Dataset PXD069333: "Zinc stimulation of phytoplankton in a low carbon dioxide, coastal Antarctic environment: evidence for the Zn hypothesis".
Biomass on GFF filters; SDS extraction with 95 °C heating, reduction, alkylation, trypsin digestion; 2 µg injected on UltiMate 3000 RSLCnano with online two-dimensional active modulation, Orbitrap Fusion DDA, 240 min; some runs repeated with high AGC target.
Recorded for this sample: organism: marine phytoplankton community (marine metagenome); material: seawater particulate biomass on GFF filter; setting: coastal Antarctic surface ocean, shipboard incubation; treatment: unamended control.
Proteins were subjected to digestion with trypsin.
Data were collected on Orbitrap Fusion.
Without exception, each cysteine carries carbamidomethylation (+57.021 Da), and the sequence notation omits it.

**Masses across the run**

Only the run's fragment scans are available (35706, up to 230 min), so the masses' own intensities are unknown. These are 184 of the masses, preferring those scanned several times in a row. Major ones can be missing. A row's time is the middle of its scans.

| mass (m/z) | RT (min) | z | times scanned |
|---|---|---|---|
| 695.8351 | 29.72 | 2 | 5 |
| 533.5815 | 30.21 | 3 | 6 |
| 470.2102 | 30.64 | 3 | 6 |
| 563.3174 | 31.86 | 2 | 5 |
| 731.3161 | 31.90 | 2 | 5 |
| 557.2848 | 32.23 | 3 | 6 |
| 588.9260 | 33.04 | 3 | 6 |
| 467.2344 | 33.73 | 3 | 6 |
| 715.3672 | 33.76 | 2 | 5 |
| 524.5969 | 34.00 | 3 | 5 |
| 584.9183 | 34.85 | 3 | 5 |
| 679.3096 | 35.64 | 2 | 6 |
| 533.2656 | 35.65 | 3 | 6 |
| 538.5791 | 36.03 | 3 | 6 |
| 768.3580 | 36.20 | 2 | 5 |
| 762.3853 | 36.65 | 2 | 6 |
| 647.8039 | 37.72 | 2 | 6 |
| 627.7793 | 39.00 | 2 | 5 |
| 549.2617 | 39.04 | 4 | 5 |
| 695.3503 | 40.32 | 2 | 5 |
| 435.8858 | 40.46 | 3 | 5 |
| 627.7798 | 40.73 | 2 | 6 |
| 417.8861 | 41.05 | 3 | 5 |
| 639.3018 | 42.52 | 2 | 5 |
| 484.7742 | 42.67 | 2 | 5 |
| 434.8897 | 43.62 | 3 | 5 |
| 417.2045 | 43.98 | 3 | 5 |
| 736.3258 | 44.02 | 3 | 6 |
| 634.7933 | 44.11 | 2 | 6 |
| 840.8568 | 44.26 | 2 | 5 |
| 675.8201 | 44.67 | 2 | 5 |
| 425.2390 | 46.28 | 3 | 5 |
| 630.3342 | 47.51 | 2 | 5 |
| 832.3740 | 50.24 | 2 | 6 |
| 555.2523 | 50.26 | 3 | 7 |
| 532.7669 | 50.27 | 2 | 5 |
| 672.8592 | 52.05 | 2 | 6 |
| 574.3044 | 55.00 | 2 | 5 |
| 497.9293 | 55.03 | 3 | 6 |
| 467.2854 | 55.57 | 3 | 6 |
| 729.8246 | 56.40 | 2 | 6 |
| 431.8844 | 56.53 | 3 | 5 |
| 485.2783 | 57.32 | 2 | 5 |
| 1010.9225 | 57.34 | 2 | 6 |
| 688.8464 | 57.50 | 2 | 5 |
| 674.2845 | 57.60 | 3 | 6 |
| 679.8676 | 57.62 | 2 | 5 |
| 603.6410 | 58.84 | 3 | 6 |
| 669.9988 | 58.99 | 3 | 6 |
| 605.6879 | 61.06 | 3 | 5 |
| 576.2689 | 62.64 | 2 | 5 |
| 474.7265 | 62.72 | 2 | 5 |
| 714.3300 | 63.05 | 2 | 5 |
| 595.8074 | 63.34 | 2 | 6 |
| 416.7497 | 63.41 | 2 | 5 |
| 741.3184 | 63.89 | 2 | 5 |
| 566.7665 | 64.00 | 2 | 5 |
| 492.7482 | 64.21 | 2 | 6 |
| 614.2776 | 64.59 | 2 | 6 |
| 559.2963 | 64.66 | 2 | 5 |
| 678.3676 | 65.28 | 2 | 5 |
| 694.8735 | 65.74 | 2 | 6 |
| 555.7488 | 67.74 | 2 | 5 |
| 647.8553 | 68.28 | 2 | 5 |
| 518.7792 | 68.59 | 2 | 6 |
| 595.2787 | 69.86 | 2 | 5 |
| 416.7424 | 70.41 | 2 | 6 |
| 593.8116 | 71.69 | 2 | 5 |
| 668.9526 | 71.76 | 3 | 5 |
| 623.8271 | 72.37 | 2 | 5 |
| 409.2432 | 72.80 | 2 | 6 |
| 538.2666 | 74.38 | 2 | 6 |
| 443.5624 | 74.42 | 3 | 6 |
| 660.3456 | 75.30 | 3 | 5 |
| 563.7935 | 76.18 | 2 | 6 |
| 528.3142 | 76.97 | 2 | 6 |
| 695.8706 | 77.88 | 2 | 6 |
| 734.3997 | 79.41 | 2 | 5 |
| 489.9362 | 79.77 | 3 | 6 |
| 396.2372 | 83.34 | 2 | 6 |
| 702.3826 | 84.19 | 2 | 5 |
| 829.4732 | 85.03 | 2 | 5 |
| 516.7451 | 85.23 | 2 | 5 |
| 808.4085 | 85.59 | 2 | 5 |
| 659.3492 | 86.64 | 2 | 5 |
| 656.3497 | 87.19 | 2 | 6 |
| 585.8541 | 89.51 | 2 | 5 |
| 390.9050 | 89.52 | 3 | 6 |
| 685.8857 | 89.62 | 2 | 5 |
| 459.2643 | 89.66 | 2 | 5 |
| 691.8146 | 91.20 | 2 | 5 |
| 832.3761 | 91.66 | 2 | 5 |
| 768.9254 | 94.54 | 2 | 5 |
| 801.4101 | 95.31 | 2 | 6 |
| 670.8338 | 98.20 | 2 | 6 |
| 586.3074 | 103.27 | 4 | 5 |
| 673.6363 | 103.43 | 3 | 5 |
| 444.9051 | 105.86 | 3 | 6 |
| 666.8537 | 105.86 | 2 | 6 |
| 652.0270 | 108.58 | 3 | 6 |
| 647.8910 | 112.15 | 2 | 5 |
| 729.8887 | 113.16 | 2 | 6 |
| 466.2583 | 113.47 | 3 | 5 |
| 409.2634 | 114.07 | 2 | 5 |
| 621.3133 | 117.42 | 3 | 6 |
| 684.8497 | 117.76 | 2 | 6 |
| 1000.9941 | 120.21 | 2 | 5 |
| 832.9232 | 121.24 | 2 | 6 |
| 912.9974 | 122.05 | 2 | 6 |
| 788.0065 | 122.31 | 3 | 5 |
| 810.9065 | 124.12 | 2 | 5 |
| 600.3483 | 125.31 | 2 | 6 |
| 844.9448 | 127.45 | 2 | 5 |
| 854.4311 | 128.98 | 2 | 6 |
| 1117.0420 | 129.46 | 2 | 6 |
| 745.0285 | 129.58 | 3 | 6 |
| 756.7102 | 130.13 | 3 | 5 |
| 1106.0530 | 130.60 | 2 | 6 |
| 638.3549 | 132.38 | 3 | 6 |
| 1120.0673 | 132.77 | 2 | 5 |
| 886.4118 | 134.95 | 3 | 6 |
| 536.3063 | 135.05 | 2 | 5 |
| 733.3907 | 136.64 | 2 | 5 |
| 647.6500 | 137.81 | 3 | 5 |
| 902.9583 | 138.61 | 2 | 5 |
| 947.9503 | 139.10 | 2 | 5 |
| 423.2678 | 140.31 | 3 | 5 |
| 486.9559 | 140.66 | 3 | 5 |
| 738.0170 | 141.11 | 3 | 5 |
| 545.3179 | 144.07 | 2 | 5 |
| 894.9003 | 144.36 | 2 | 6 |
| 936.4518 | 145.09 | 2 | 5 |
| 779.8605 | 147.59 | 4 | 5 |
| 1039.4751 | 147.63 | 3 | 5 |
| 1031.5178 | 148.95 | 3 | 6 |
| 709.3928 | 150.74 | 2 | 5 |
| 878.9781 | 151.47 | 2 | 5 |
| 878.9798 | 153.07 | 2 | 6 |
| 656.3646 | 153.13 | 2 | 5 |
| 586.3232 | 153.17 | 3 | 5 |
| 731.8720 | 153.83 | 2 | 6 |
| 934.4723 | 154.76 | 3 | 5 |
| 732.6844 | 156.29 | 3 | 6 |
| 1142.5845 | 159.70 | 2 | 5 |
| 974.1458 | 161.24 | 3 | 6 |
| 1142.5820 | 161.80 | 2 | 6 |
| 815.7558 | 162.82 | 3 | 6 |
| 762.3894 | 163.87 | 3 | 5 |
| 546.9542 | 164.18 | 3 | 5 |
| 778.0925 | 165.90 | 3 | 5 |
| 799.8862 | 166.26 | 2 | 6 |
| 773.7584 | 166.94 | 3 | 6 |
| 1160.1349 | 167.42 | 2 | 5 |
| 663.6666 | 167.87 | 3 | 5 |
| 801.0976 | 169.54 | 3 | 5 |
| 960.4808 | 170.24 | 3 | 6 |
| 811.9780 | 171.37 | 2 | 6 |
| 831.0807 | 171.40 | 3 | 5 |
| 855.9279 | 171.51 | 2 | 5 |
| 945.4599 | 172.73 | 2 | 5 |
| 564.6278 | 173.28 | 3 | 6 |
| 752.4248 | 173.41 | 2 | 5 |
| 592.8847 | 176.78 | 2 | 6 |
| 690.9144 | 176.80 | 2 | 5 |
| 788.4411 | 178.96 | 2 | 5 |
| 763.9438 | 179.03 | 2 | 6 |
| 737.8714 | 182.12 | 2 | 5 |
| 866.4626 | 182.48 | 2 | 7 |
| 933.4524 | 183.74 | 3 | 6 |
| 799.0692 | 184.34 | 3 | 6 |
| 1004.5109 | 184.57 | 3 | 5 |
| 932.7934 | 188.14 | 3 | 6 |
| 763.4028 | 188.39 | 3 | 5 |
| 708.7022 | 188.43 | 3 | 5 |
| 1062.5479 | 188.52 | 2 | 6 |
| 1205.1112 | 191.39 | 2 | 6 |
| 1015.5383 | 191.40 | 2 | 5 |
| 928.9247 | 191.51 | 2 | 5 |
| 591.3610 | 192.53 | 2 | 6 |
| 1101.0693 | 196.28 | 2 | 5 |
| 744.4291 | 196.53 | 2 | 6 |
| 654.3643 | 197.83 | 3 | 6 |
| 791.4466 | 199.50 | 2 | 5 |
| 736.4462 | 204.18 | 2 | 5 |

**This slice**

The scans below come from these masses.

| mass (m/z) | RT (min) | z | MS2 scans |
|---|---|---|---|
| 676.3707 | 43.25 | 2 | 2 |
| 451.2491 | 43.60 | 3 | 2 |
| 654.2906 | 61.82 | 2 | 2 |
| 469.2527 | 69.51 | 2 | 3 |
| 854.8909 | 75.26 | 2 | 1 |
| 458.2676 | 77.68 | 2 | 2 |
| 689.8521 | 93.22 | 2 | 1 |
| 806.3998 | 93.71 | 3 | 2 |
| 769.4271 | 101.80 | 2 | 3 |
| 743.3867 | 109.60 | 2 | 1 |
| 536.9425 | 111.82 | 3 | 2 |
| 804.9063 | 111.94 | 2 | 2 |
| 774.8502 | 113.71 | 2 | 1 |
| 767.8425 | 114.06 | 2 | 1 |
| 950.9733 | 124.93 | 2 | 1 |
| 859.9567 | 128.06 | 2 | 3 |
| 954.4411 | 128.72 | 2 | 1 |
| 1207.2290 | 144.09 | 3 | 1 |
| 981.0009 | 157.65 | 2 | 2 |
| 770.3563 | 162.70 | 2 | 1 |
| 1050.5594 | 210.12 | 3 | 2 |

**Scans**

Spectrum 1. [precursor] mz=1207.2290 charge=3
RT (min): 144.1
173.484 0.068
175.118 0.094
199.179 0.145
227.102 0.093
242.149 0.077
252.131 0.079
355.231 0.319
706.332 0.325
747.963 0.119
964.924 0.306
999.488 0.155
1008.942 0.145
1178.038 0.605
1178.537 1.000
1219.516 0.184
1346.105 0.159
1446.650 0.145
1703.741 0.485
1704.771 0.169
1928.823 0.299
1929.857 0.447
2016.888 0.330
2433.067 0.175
Call: ILQASTSEVYGDPEISPQ(deam)PEEYWGHVNCTGVR - 85%
Annotation: y1 at 175.118, a2 at 199.179, internal-PE at 227.102, internal-LQ at 242.149, b3 at 355.231, y6 at 706.332, y9 at 999.488, y17++ at 1008.942, y20++ at 1178.537, y23++ at 1346.105, y14 at 1703.741, y16 at 1929.857, y17 at 2016.888

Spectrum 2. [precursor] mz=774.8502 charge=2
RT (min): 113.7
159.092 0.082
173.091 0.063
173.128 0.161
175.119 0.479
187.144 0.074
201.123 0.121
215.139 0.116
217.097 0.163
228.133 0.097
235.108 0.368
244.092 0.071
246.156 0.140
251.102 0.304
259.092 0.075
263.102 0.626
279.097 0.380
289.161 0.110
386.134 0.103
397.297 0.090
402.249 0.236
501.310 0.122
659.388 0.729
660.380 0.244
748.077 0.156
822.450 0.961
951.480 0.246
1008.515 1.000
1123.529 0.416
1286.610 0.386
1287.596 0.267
Call: unknown

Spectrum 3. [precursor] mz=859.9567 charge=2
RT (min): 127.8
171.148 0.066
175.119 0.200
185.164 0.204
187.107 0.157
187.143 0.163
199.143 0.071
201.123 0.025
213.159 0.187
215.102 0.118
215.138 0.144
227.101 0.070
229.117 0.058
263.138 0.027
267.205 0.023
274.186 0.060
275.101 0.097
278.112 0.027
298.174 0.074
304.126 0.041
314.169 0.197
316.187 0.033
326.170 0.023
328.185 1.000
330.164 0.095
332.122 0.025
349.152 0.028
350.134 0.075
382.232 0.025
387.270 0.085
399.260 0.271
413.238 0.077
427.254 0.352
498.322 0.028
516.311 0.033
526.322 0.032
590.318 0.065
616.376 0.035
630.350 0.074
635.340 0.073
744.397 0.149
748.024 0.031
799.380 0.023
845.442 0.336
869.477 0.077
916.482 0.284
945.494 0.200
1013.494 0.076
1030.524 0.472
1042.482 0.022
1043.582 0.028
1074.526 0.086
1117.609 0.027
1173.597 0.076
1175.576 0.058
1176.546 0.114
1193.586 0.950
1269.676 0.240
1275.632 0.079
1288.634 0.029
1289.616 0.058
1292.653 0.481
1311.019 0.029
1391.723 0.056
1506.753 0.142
Call: not identified

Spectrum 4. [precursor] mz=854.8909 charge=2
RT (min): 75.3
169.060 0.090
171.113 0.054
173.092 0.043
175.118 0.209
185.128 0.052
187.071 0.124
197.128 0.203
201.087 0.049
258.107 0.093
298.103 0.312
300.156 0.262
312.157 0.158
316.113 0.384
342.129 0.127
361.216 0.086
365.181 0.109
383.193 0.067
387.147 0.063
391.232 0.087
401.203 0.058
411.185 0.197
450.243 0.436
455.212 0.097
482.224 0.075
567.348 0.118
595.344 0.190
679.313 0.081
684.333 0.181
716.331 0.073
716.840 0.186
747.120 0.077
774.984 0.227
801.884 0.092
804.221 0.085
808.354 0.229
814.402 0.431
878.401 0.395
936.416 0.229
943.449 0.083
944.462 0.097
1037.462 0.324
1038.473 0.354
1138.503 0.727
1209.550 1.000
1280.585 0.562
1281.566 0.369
Call: EGELAATTQENDAGFR - 99%
Annotation: b2-H2O at 169.060, internal-AT at 173.092, y1 at 175.118, internal-LA at 185.128, b2 at 187.071, internal-QE at 258.107, b3-H2O at 298.103, internal-GEL at 300.156, b3 at 316.113, b4-H2O at 411.185, y4 at 450.243, b5-H2O at 482.224, y6 at 679.313, y7 at 808.354, y8 at 936.416, y9 at 1037.462, y9 isotope at 1038.473, y10 at 1138.503, y11 at 1209.550, y12 at 1280.585

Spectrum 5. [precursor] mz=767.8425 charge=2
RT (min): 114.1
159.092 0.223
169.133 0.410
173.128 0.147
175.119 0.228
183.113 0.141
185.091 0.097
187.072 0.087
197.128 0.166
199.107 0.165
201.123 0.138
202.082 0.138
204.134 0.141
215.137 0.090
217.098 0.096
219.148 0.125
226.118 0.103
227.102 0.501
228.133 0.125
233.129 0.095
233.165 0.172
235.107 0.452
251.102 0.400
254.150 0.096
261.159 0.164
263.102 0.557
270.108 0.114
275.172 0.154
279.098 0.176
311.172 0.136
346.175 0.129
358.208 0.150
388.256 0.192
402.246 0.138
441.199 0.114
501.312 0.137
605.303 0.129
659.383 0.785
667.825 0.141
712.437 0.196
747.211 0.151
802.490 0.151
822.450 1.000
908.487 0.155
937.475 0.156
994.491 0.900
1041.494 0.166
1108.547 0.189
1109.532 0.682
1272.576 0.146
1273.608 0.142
Call: FDYDGDYGTVLNR - 99%
Annotation: internal-TV-CO at 173.128, y1 at 175.119, internal-TV-H2O at 183.113, internal-TV at 201.123, internal-LN at 228.133, a2 at 235.107, internal-DY-CO at 251.102, b2 at 263.102, internal-DY at 279.098, y3 at 402.246, y4 at 501.312, y6 at 659.383, y7 at 822.450, y8 at 937.475, y9 at 994.491, y10 at 1109.532, y11 at 1272.576

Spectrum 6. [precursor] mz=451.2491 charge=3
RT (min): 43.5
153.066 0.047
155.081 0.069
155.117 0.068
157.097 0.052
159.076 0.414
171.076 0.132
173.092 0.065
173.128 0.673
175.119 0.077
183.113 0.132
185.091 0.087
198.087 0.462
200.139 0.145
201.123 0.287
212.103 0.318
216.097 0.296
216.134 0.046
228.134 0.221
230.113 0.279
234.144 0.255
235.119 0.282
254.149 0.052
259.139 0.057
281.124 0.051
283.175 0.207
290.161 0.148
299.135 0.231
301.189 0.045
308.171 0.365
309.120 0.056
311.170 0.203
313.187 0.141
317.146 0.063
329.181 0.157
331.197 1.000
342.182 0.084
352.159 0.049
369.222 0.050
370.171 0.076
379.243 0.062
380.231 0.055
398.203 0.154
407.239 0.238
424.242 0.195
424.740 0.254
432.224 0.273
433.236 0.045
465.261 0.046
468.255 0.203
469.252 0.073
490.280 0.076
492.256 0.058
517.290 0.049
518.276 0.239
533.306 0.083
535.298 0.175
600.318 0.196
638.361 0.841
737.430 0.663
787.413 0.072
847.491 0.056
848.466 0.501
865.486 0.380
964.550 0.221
Call: ASGATVQVGIHPSK - 99%
Annotation: internal-AT-H2O at 155.081, y3-H2O++ at 157.097, b2 at 159.076, internal-AT at 173.092, internal-TV-CO at 173.128, internal-TV-H2O at 183.113, internal-PS at 185.091, b3-H2O at 198.087, internal-VQ-CO at 200.139, internal-TV at 201.123, internal-GAT-H2O at 212.103, b3 at 216.097, y2-H2O at 216.134, internal-VQ at 228.134, internal-GAT at 230.113, y2 at 234.144, internal-HP at 235.119, internal-GIH at 308.171, y6-NH3++ at 311.170, y3-H2O at 313.187, internal-SGAT at 317.146, internal-TVQ at 329.181, y3 at 331.197, y7++ at 369.222, b5-H2O at 370.171, internal-VGIH at 407.239, y8-H2O++ at 424.242, y4 at 468.255, y10++ at 533.306, y6 at 638.361, y7 at 737.430, y8-NH3 at 848.466, y8 at 865.486, y9 at 964.550

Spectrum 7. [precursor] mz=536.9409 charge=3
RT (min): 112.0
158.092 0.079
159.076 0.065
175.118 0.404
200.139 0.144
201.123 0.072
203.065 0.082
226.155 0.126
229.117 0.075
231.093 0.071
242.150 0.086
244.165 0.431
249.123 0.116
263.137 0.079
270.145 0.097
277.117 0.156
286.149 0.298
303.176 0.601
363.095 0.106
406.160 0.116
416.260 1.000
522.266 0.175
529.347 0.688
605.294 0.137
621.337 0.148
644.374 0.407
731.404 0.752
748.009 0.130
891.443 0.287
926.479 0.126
Call: AKFEELCSDLIQR - 99%
Annotation: y1-NH3 at 158.092, y1 at 175.118, b2 at 200.139, internal-DL-CO at 201.123, internal-SD at 203.065, internal-DL at 229.117, internal-IQ at 242.150, internal-FE-CO at 249.123, internal-FE at 277.117, y2-NH3 at 286.149, y2 at 303.176, internal-CSD at 363.095, internal-FEE at 406.160, y3 at 416.260, y4 at 529.347, b5 at 605.294, y5 at 644.374, y6 at 731.404, y7 at 891.443

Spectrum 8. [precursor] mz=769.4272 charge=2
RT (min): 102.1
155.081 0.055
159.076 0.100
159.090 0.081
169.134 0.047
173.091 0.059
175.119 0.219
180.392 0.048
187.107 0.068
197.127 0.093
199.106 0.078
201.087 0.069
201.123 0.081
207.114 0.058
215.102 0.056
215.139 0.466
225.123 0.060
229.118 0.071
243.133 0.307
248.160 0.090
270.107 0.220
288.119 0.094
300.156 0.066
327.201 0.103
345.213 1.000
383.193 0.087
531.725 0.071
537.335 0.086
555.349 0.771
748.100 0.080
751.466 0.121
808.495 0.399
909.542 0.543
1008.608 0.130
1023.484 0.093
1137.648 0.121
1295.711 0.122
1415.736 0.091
Call: LEGTEVTGPVPLPTK - 99%
Annotation: internal-GP at 155.081, internal-GT at 159.076, internal-PV-CO at 169.134, internal-PV at 197.127, internal-PT at 199.106, internal-VT at 201.123, a2 at 215.139, b2-H2O at 225.123, internal-EV at 229.118, b2 at 243.133, y2 at 248.160, internal-EGT-H2O at 270.107, internal-EGT at 288.119, b3 at 300.156, y3-H2O at 327.201, y3 at 345.213, b4-H2O at 383.193, y5-H2O at 537.335, y5 at 555.349, y7 at 751.466, y8 at 808.495, y9 at 909.542, y10 at 1008.608, y11 at 1137.648, y13 at 1295.711

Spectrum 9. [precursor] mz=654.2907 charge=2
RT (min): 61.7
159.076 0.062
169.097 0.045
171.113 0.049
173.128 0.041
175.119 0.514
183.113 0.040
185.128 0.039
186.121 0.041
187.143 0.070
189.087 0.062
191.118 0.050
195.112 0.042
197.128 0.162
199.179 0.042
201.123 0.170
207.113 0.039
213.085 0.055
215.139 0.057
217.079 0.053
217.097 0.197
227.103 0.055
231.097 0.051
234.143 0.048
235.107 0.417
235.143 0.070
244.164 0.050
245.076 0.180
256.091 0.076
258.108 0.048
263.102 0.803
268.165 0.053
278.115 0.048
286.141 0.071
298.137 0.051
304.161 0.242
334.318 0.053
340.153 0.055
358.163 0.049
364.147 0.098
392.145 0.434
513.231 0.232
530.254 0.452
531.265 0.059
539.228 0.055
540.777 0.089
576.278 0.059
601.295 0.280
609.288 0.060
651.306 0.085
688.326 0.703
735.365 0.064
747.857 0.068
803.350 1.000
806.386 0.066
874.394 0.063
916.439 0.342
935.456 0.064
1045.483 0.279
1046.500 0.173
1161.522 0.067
Call: FDEIDSAPEER - 99%
Annotation: internal-SA at 159.076, internal-AP at 169.097, y1 at 175.119, internal-PE at 227.103, a2 at 235.107, internal-DE at 245.076, b2 at 263.102, internal-APE at 298.137, y2 at 304.161, internal-DEI at 358.163, a3 at 364.147, b3 at 392.145, y4-NH3 at 513.231, y4 at 530.254, y5 at 601.295, y6 at 688.326, y7 at 803.350, y8 at 916.439, y9 at 1045.483

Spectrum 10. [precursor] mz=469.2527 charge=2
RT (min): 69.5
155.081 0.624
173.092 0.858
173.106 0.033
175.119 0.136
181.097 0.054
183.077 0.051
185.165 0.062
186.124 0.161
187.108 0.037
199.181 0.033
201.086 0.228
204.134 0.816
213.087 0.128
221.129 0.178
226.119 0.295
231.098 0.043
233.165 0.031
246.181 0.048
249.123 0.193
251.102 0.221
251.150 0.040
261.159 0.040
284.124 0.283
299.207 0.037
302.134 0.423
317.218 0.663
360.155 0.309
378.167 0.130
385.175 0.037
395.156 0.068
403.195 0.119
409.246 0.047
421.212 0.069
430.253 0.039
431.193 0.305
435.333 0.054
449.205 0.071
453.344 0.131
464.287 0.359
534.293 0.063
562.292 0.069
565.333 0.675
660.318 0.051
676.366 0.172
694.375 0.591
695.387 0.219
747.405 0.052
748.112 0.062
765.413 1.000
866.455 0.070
Call: ATAETFLGK - 99%
Annotation: b2-H2O at 155.081, b2 at 173.092, internal-AE-H2O at 183.077, y2-H2O at 186.124, y2-NH3 at 187.108, internal-AE at 201.086, y2 at 204.134, internal-ET-H2O at 213.087, internal-TF-CO at 221.129, b3-H2O at 226.119, internal-ET at 231.098, internal-FL-CO at 233.165, internal-TF at 249.123, internal-FL at 261.159, internal-TAE-H2O at 284.124, y3-H2O at 299.207, internal-TAE at 302.134, y3 at 317.218, internal-ETF-H2O at 360.155, internal-ETF at 378.167, internal-AETF at 449.205, y4 at 464.287, y5 at 565.333, y6-H2O at 676.366, y6 at 694.375, y7-H2O at 747.405, y7 at 765.413, y8 at 866.455

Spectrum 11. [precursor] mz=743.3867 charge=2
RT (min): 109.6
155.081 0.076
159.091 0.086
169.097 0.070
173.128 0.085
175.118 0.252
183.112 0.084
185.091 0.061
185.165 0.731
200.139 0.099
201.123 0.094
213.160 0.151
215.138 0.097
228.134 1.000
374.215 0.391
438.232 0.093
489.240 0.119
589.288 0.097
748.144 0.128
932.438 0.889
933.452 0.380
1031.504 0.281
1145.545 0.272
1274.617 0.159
Call: LNLNVSQIDDAGAR - 99%
Annotation: y1 at 175.118, a2 at 200.139, b2 at 228.134, y4 at 374.215, b4-NH3 at 438.232, y5 at 489.240, y9 at 932.438, y10 at 1031.504, y11 at 1145.545

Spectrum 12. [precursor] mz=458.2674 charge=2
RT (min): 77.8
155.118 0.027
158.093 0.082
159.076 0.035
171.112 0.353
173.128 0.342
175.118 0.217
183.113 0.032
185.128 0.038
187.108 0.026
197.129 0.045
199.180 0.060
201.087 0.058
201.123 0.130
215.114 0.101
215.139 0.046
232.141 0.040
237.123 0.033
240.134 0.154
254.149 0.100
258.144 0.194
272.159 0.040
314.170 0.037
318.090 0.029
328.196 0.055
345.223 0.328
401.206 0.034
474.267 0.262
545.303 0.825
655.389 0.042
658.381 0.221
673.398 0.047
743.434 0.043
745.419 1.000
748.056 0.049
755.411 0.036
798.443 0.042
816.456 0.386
Call: VASLAELGR - 99%
Annotation: y1-NH3 at 158.093, internal-AS at 159.076, b2 at 171.112, internal-SL-CO at 173.128, y1 at 175.118, internal-SL-H2O at 183.113, internal-LA at 185.128, internal-AE at 201.087, internal-SL at 201.123, y2-NH3 at 215.114, y2 at 232.141, b3-H2O at 240.134, internal-ASL-H2O at 254.149, b3 at 258.144, internal-ASL at 272.159, internal-LAE at 314.170, y3-NH3 at 328.196, y3 at 345.223, y4 at 474.267, y5 at 545.303, y6 at 658.381, y7 at 745.419, y8-H2O at 798.443, y8 at 816.456

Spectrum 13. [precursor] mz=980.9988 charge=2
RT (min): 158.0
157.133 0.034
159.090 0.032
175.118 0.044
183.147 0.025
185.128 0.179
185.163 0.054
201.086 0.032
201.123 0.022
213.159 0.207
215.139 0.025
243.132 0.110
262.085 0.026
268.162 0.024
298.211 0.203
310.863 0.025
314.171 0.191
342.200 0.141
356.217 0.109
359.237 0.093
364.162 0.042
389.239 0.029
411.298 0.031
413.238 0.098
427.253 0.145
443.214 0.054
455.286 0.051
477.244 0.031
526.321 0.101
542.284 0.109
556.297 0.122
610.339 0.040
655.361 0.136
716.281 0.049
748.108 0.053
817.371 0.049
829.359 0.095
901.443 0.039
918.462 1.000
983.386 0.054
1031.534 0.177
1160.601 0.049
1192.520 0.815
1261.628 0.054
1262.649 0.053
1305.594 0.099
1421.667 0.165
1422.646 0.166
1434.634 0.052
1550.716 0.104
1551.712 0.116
Call: AIILECTELPPYSDALR - 90%
Annotation: a2 at 157.133, y1 at 175.118, b2 at 185.128, b3 at 298.211, internal-ILE at 356.217, y3 at 359.237, b4 at 411.298, y8-NH3 at 901.443, y8 at 918.462, y9 at 1031.534, y10 at 1160.601, y11 at 1261.628, y12 at 1421.667, y13 at 1550.716, y13 isotope at 1551.712

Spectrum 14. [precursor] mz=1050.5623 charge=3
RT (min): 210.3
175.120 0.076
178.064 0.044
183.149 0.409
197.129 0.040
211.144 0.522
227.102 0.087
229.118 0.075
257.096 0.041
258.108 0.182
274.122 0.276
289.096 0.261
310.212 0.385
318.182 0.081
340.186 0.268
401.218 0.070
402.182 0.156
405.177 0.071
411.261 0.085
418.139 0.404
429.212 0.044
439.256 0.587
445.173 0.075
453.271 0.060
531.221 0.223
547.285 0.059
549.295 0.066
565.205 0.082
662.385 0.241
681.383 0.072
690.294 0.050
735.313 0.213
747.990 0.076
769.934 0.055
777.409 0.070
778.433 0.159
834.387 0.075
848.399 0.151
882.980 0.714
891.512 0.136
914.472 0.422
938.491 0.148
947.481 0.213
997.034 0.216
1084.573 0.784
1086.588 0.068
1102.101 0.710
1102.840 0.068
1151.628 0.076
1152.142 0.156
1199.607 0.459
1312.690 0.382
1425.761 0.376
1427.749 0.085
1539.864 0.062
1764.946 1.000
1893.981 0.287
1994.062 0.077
Call: ICQEFGLVPIVEPEILIDGIHDITTTAR - 99%
Annotation: y1 at 175.120, internal-PI-CO at 183.149, internal-VP at 197.129, internal-PI at 211.144, internal-EP at 227.102, internal-VE at 229.118, internal-QE at 258.108, b2 at 274.122, internal-CQ at 289.096, internal-LVP at 310.212, internal-FGL at 318.182, internal-PEI at 340.186, b3 at 402.182, internal-QEF at 405.177, internal-CQE at 418.139, internal-PIVE at 439.256, internal-PEIL at 453.271, b4 at 531.221, y5 at 549.295, internal-CQEF at 565.205, y6 at 662.385, internal-PEILID at 681.383, b6 at 735.313, y14++ at 769.934, y7 at 777.409, b7 at 848.399, y16++ at 882.980, y8 at 914.472, y17-H2O++ at 938.491, b8 at 947.481, y18++ at 997.034, y10 at 1084.573, y20++ at 1102.101, y21++ at 1151.628, y11 at 1199.607, y12 at 1312.690, y13 at 1425.761, y16 at 1764.946, y17 at 1893.981

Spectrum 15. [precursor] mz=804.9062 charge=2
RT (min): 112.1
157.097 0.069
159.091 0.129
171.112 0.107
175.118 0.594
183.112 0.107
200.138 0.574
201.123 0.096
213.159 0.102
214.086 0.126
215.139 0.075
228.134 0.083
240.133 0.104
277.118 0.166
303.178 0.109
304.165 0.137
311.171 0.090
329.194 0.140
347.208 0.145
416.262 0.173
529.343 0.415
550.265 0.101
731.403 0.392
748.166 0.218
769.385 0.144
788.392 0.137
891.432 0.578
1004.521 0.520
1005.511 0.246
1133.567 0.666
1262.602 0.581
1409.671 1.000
The same neutral mass as scan 7, in a different charge state and at about the same time. The peaks in common include that scan's b2, y1, y2, y3, y4, y6 and y7.
Call: AKFEELCSDLIQR - 99%
Annotation: y1 at 175.118, b2-NH3 at 183.112, b2 at 200.138, internal-FE at 277.118, y2 at 303.178, b3-H2O at 329.194, b3 at 347.208, y3 at 416.262, y4 at 529.343, y6 at 731.403, y12++ at 769.385, y7 at 891.432, y8 at 1004.521, y9 at 1133.567, y10 at 1262.602, y11 at 1409.671

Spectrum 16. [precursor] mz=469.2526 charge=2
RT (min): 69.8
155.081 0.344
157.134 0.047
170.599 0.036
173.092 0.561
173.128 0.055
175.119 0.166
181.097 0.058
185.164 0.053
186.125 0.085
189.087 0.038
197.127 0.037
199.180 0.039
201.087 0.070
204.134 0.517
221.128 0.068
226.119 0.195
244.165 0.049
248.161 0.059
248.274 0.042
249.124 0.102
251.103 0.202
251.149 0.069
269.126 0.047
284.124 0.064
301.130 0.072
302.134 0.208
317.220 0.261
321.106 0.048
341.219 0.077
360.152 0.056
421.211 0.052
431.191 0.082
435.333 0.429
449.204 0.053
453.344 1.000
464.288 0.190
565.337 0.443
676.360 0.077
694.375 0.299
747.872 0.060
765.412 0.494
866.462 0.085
Same precursor as scan 10 and at about the same time. The peaks in common include scan 10's b2, y2, y3, y4, y5, y6, y7 and y8.
Call: ATAETFLGK - 99%
Annotation: b2-H2O at 155.081, b2 at 173.092, y2-H2O at 186.125, internal-AE at 201.087, y2 at 204.134, internal-TF-CO at 221.128, b3-H2O at 226.119, internal-TF at 249.124, internal-TAE-H2O at 284.124, internal-TAE at 302.134, y3 at 317.220, internal-AETF at 449.204, y4 at 464.288, y5 at 565.337, y6-H2O at 676.360, y6 at 694.375, y7 at 765.412, y8 at 866.462

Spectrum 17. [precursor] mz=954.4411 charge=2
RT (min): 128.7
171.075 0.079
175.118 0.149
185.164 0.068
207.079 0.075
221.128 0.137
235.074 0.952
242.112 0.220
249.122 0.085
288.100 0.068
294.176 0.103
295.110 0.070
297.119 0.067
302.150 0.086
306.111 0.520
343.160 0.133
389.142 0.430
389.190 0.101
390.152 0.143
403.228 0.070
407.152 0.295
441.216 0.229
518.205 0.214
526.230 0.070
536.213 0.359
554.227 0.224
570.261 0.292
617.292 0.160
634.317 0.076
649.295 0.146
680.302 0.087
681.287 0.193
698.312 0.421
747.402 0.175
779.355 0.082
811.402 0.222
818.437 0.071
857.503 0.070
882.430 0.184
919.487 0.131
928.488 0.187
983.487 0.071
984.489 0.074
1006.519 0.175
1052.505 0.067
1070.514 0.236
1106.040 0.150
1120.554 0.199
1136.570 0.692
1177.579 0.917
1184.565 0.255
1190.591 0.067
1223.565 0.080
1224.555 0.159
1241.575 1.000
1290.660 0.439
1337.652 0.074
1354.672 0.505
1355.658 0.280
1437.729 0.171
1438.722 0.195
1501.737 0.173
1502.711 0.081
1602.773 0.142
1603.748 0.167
Call: M(ox)SATFIGNSTAIQEM(ox)FK - 90%
Annotation: b2-CH4SO at 171.075, a2 at 207.079, internal-TF-CO at 221.128, b2 at 235.074, b3-CH4SO at 242.112, internal-TF at 249.122, b3-H2O at 288.100, y2 at 294.176, internal-M(ox)F at 295.110, b3 at 306.111, b4-CH4SO at 343.160, b4-H2O at 389.142, b4 at 407.152, y3 at 441.216, a5 at 526.230, b5-H2O at 536.213, b5 at 554.227, y4 at 570.261, y5-CH4SO at 634.317, b6-H2O at 649.295, y5-H2O at 680.302, y5-NH3 at 681.287, y5 at 698.312, y6-CH4SO at 747.402, y6 at 811.402, y7-CH4SO at 818.437, y7 at 882.430, y8-CH4SO at 919.487, y8 at 983.487, y8 isotope at 984.489, y9-CH4SO at 1006.519, y9-H2O at 1052.505, y9 at 1070.514, y10-CH4SO at 1120.554, y11-CH4SO at 1177.579, y10 at 1184.565, y11-H2O at 1223.565, y11-NH3 at 1224.555, y11 at 1241.575, y12-CH4SO at 1290.660, y12-NH3 at 1337.652, y12 at 1354.672, y13-CH4SO at 1437.729, y13-CH4SO isotope at 1438.722, y13 at 1501.737, y14 at 1602.773

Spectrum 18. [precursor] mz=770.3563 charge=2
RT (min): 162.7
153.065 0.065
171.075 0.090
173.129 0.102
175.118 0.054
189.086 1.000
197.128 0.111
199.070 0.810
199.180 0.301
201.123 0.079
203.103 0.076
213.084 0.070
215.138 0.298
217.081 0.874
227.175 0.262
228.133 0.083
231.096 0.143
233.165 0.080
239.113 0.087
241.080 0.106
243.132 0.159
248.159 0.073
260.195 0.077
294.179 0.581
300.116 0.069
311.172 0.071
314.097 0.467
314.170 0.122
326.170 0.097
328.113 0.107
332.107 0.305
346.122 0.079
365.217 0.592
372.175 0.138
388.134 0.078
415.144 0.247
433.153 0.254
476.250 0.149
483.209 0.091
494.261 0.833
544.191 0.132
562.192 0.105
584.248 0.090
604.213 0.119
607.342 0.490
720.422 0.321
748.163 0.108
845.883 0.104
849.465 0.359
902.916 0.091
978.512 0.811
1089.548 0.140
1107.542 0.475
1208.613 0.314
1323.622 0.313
Call: DTDTEEELIEAFK - 99%
Annotation: a2 at 189.086, b2-H2O at 199.070, internal-LI-CO at 199.180, internal-TE-CO at 203.103, internal-TE-H2O at 213.084, internal-EL-CO at 215.138, b2 at 217.081, internal-LI at 227.175, internal-TE at 231.096, internal-EL at 243.132, y2 at 294.179, b3-H2O at 314.097, internal-IEA at 314.170, internal-DTE-H2O at 328.113, b3 at 332.107, internal-DTE at 346.122, y3 at 365.217, internal-EEL at 372.175, internal-EEE at 388.134, b4-H2O at 415.144, b4 at 433.153, y4-H2O at 476.250, y4 at 494.261, b5-H2O at 544.191, b5 at 562.192, y5 at 607.342, y6 at 720.422, y7 at 849.465, y8 at 978.512, y9-H2O at 1089.548, y9 at 1107.542, y10 at 1208.613, y11 at 1323.622

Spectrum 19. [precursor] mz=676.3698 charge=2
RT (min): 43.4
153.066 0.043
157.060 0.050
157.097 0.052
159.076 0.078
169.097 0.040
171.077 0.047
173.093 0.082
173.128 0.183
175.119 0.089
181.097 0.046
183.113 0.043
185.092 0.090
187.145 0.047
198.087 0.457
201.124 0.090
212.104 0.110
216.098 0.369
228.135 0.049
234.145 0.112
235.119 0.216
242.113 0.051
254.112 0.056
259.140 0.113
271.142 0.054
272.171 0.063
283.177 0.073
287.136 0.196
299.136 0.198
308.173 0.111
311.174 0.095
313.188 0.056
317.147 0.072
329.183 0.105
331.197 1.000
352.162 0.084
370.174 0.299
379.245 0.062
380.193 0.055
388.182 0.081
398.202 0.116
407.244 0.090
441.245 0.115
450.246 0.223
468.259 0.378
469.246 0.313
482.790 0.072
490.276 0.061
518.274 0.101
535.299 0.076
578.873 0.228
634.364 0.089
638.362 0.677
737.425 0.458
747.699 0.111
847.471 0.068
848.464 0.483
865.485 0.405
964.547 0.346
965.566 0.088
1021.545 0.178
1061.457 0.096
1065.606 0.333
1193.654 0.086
The same neutral mass as scan 6, in a different charge state and at about the same time. The peaks in common include scan 6's b3, y2, y3, y4, y6, y7, y8 and y9.
Call: ASGATVQVGIHPSK - 99%
Annotation: internal-VG at 157.097, b2 at 159.076, internal-AT at 173.093, internal-TV-CO at 173.128, internal-TV-H2O at 183.113, internal-PS at 185.092, b3-H2O at 198.087, internal-TV at 201.124, b3 at 216.098, internal-VQ at 228.135, y2 at 234.145, internal-HP at 235.119, a4 at 259.140, b4 at 287.136, internal-GIH at 308.173, internal-TVQ-H2O at 311.174, y3-H2O at 313.188, internal-SGAT at 317.147, internal-TVQ at 329.183, y3 at 331.197, b5-H2O at 370.174, b5 at 388.182, y4-H2O at 450.246, y4 at 468.259, b6-H2O at 469.246, y9++ at 482.790, y6 at 638.362, y7 at 737.425, y8-H2O at 847.471, y8-NH3 at 848.464, y8 at 865.485, y9 at 964.547, b11 at 1021.545, y10 at 1065.606, y12 at 1193.654

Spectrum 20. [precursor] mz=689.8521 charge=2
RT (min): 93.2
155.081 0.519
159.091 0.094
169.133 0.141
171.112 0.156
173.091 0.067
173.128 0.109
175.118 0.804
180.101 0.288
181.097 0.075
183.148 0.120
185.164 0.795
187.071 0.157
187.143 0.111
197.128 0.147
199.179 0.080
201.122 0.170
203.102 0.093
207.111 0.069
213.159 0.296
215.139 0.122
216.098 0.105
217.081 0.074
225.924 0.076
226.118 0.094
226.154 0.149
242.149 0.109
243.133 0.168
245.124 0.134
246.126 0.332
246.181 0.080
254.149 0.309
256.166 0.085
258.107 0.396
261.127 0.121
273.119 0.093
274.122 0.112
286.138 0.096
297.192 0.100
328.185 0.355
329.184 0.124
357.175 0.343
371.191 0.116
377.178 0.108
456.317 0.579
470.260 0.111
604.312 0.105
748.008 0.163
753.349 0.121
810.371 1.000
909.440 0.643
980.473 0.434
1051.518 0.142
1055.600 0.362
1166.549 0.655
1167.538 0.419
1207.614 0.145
Call: VIDAAVGSFAASDR - 99%
Annotation: internal-AV at 171.112, y1 at 175.118, a2 at 185.164, internal-DA at 187.071, b2 at 213.159, internal-AAV at 242.149, internal-DAA at 258.107, y2-NH3 at 273.119, b3 at 328.185, internal-DAAV at 357.175, internal-IDAA at 371.191, y3 at 377.178, b5 at 470.260, y7 at 753.349, y8 at 810.371, y9 at 909.440, y10 at 980.473, y11 at 1051.518, y12 at 1166.549

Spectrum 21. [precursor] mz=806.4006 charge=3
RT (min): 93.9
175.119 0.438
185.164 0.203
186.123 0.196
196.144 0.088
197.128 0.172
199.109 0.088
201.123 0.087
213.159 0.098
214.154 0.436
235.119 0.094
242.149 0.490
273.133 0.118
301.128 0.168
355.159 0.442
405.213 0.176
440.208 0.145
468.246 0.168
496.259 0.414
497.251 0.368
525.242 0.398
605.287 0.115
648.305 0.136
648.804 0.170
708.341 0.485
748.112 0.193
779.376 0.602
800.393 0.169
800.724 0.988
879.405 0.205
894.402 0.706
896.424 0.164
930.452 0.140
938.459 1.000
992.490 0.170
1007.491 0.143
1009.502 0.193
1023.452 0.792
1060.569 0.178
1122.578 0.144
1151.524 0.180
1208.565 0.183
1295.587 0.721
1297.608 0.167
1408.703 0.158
Call: QLYHPEQLISGKEDAANNYAR - 50%; or QLYHPEQIISGKEDAANNYAR - 50%
Annotation (best match): y1 at 175.119, internal-GK at 186.123, internal-IS at 201.123, a2 at 214.154, internal-HP at 235.119, b2 at 242.149, internal-YH-CO at 273.133, internal-YH at 301.128, internal-PEQ at 355.159, b3 at 405.213, b7-NH3++ at 440.208, internal-PEQL at 468.246, b8-H2O++ at 496.259, b4-NH3 at 525.242, y12++ at 648.305, y12++ isotope at 648.804, y6 at 708.341, y7 at 779.376, prec-H2O+++ at 800.393, prec-NH3+++ at 800.724, b7-NH3 at 879.405, y8 at 894.402, b7 at 896.424, y17++ at 938.459, b8-NH3 at 992.490, b8 at 1009.502, y9 at 1023.452, b9 at 1122.578, y11 at 1208.565, y12 at 1295.587

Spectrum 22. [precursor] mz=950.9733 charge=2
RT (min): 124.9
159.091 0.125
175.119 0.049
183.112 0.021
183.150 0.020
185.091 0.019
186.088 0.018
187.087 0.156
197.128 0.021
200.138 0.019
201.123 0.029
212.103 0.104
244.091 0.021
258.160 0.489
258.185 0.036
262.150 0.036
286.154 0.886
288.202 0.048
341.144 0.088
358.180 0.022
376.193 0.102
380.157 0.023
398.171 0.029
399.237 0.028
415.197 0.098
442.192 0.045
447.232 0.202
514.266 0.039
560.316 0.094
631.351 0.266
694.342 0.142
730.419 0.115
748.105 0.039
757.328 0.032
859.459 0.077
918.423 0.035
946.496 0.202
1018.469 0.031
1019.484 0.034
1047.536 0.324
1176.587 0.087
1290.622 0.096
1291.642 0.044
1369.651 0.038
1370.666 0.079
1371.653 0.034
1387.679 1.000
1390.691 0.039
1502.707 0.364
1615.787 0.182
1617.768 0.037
Call: VWIDPNEIADVAMANSR - 90%
Annotation: immonium W at 159.091, y1 at 175.119, internal-AN at 186.088, internal-PN at 212.103, a2 at 258.160, y2 at 262.150, b2 at 286.154, y3-H2O at 358.180, y3 at 376.193, b3 at 399.237, internal-WID at 415.197, y4 at 447.232, b4 at 514.266, y13++ at 694.342, y10 at 1047.536, y11 at 1176.587, y12 at 1290.622, y13-H2O at 1369.651, y13-NH3 at 1370.666, y13 at 1387.679, y14 at 1502.707, y15 at 1615.787

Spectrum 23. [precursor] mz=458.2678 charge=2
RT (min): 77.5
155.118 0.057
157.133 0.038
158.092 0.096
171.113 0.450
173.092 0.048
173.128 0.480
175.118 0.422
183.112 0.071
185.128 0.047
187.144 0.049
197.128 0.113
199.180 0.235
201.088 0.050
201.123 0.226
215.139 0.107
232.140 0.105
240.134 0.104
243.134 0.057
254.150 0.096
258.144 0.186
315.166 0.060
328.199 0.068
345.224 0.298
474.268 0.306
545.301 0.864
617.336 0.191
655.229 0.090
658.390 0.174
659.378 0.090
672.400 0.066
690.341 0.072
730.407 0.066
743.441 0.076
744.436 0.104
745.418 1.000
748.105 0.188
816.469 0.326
The same precursor as scan 12 and at about the same time. Recurring here: that scan's b3, y1, y2, y3, y4, y5, y6 and y7.
Call: VASLAELGR - 99%
Annotation: internal-LA-CO at 157.133, y1-NH3 at 158.092, b2 at 171.113, internal-AE-CO at 173.092, internal-SL-CO at 173.128, y1 at 175.118, internal-SL-H2O at 183.112, internal-LA at 185.128, internal-AE at 201.088, internal-SL at 201.123, internal-EL-CO at 215.139, y2 at 232.140, b3-H2O at 240.134, internal-EL at 243.134, b3 at 258.144, y3-NH3 at 328.199, y3 at 345.224, y4 at 474.268, y5 at 545.301, y6 at 658.390, y7 at 745.418

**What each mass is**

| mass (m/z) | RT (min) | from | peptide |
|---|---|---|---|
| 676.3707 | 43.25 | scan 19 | ASGATVQVGIHPSK |
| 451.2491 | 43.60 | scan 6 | ASGATVQVGIHPSK |
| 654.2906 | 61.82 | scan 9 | FDEIDSAPEER |
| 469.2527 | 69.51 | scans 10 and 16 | ATAETFLGK |
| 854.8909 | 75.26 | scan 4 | EGELAATTQENDAGFR |
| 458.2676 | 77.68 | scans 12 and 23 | VASLAELGR |
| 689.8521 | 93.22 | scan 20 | VIDAAVGSFAASDR |
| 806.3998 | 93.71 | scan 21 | QLYHPEQLISGKEDAANNYAR (I or L uncertain) |
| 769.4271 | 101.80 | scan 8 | LEGTEVTGPVPLPTK |
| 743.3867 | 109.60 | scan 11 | LNLNVSQIDDAGAR |
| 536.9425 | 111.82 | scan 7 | AKFEELCSDLIQR |
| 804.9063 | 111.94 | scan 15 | AKFEELCSDLIQR |
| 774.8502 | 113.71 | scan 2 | unknown |
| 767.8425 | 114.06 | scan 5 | FDYDGDYGTVLNR |
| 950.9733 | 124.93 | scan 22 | VWIDPNEIADVAMANSR |
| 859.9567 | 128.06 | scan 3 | unknown |
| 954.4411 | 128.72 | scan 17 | M(ox)SATFIGNSTAIQEM(ox)FK |
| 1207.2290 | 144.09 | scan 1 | ILQASTSEVYGDPEISPQ(deam)PEEYWGHVNCTGVR |
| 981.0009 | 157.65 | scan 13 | AIILECTELPPYSDALR |
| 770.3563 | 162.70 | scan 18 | DTDTEEELIEAFK |
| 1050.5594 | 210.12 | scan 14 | ICQEFGLVPIVEPEILIDGIHDITTTAR |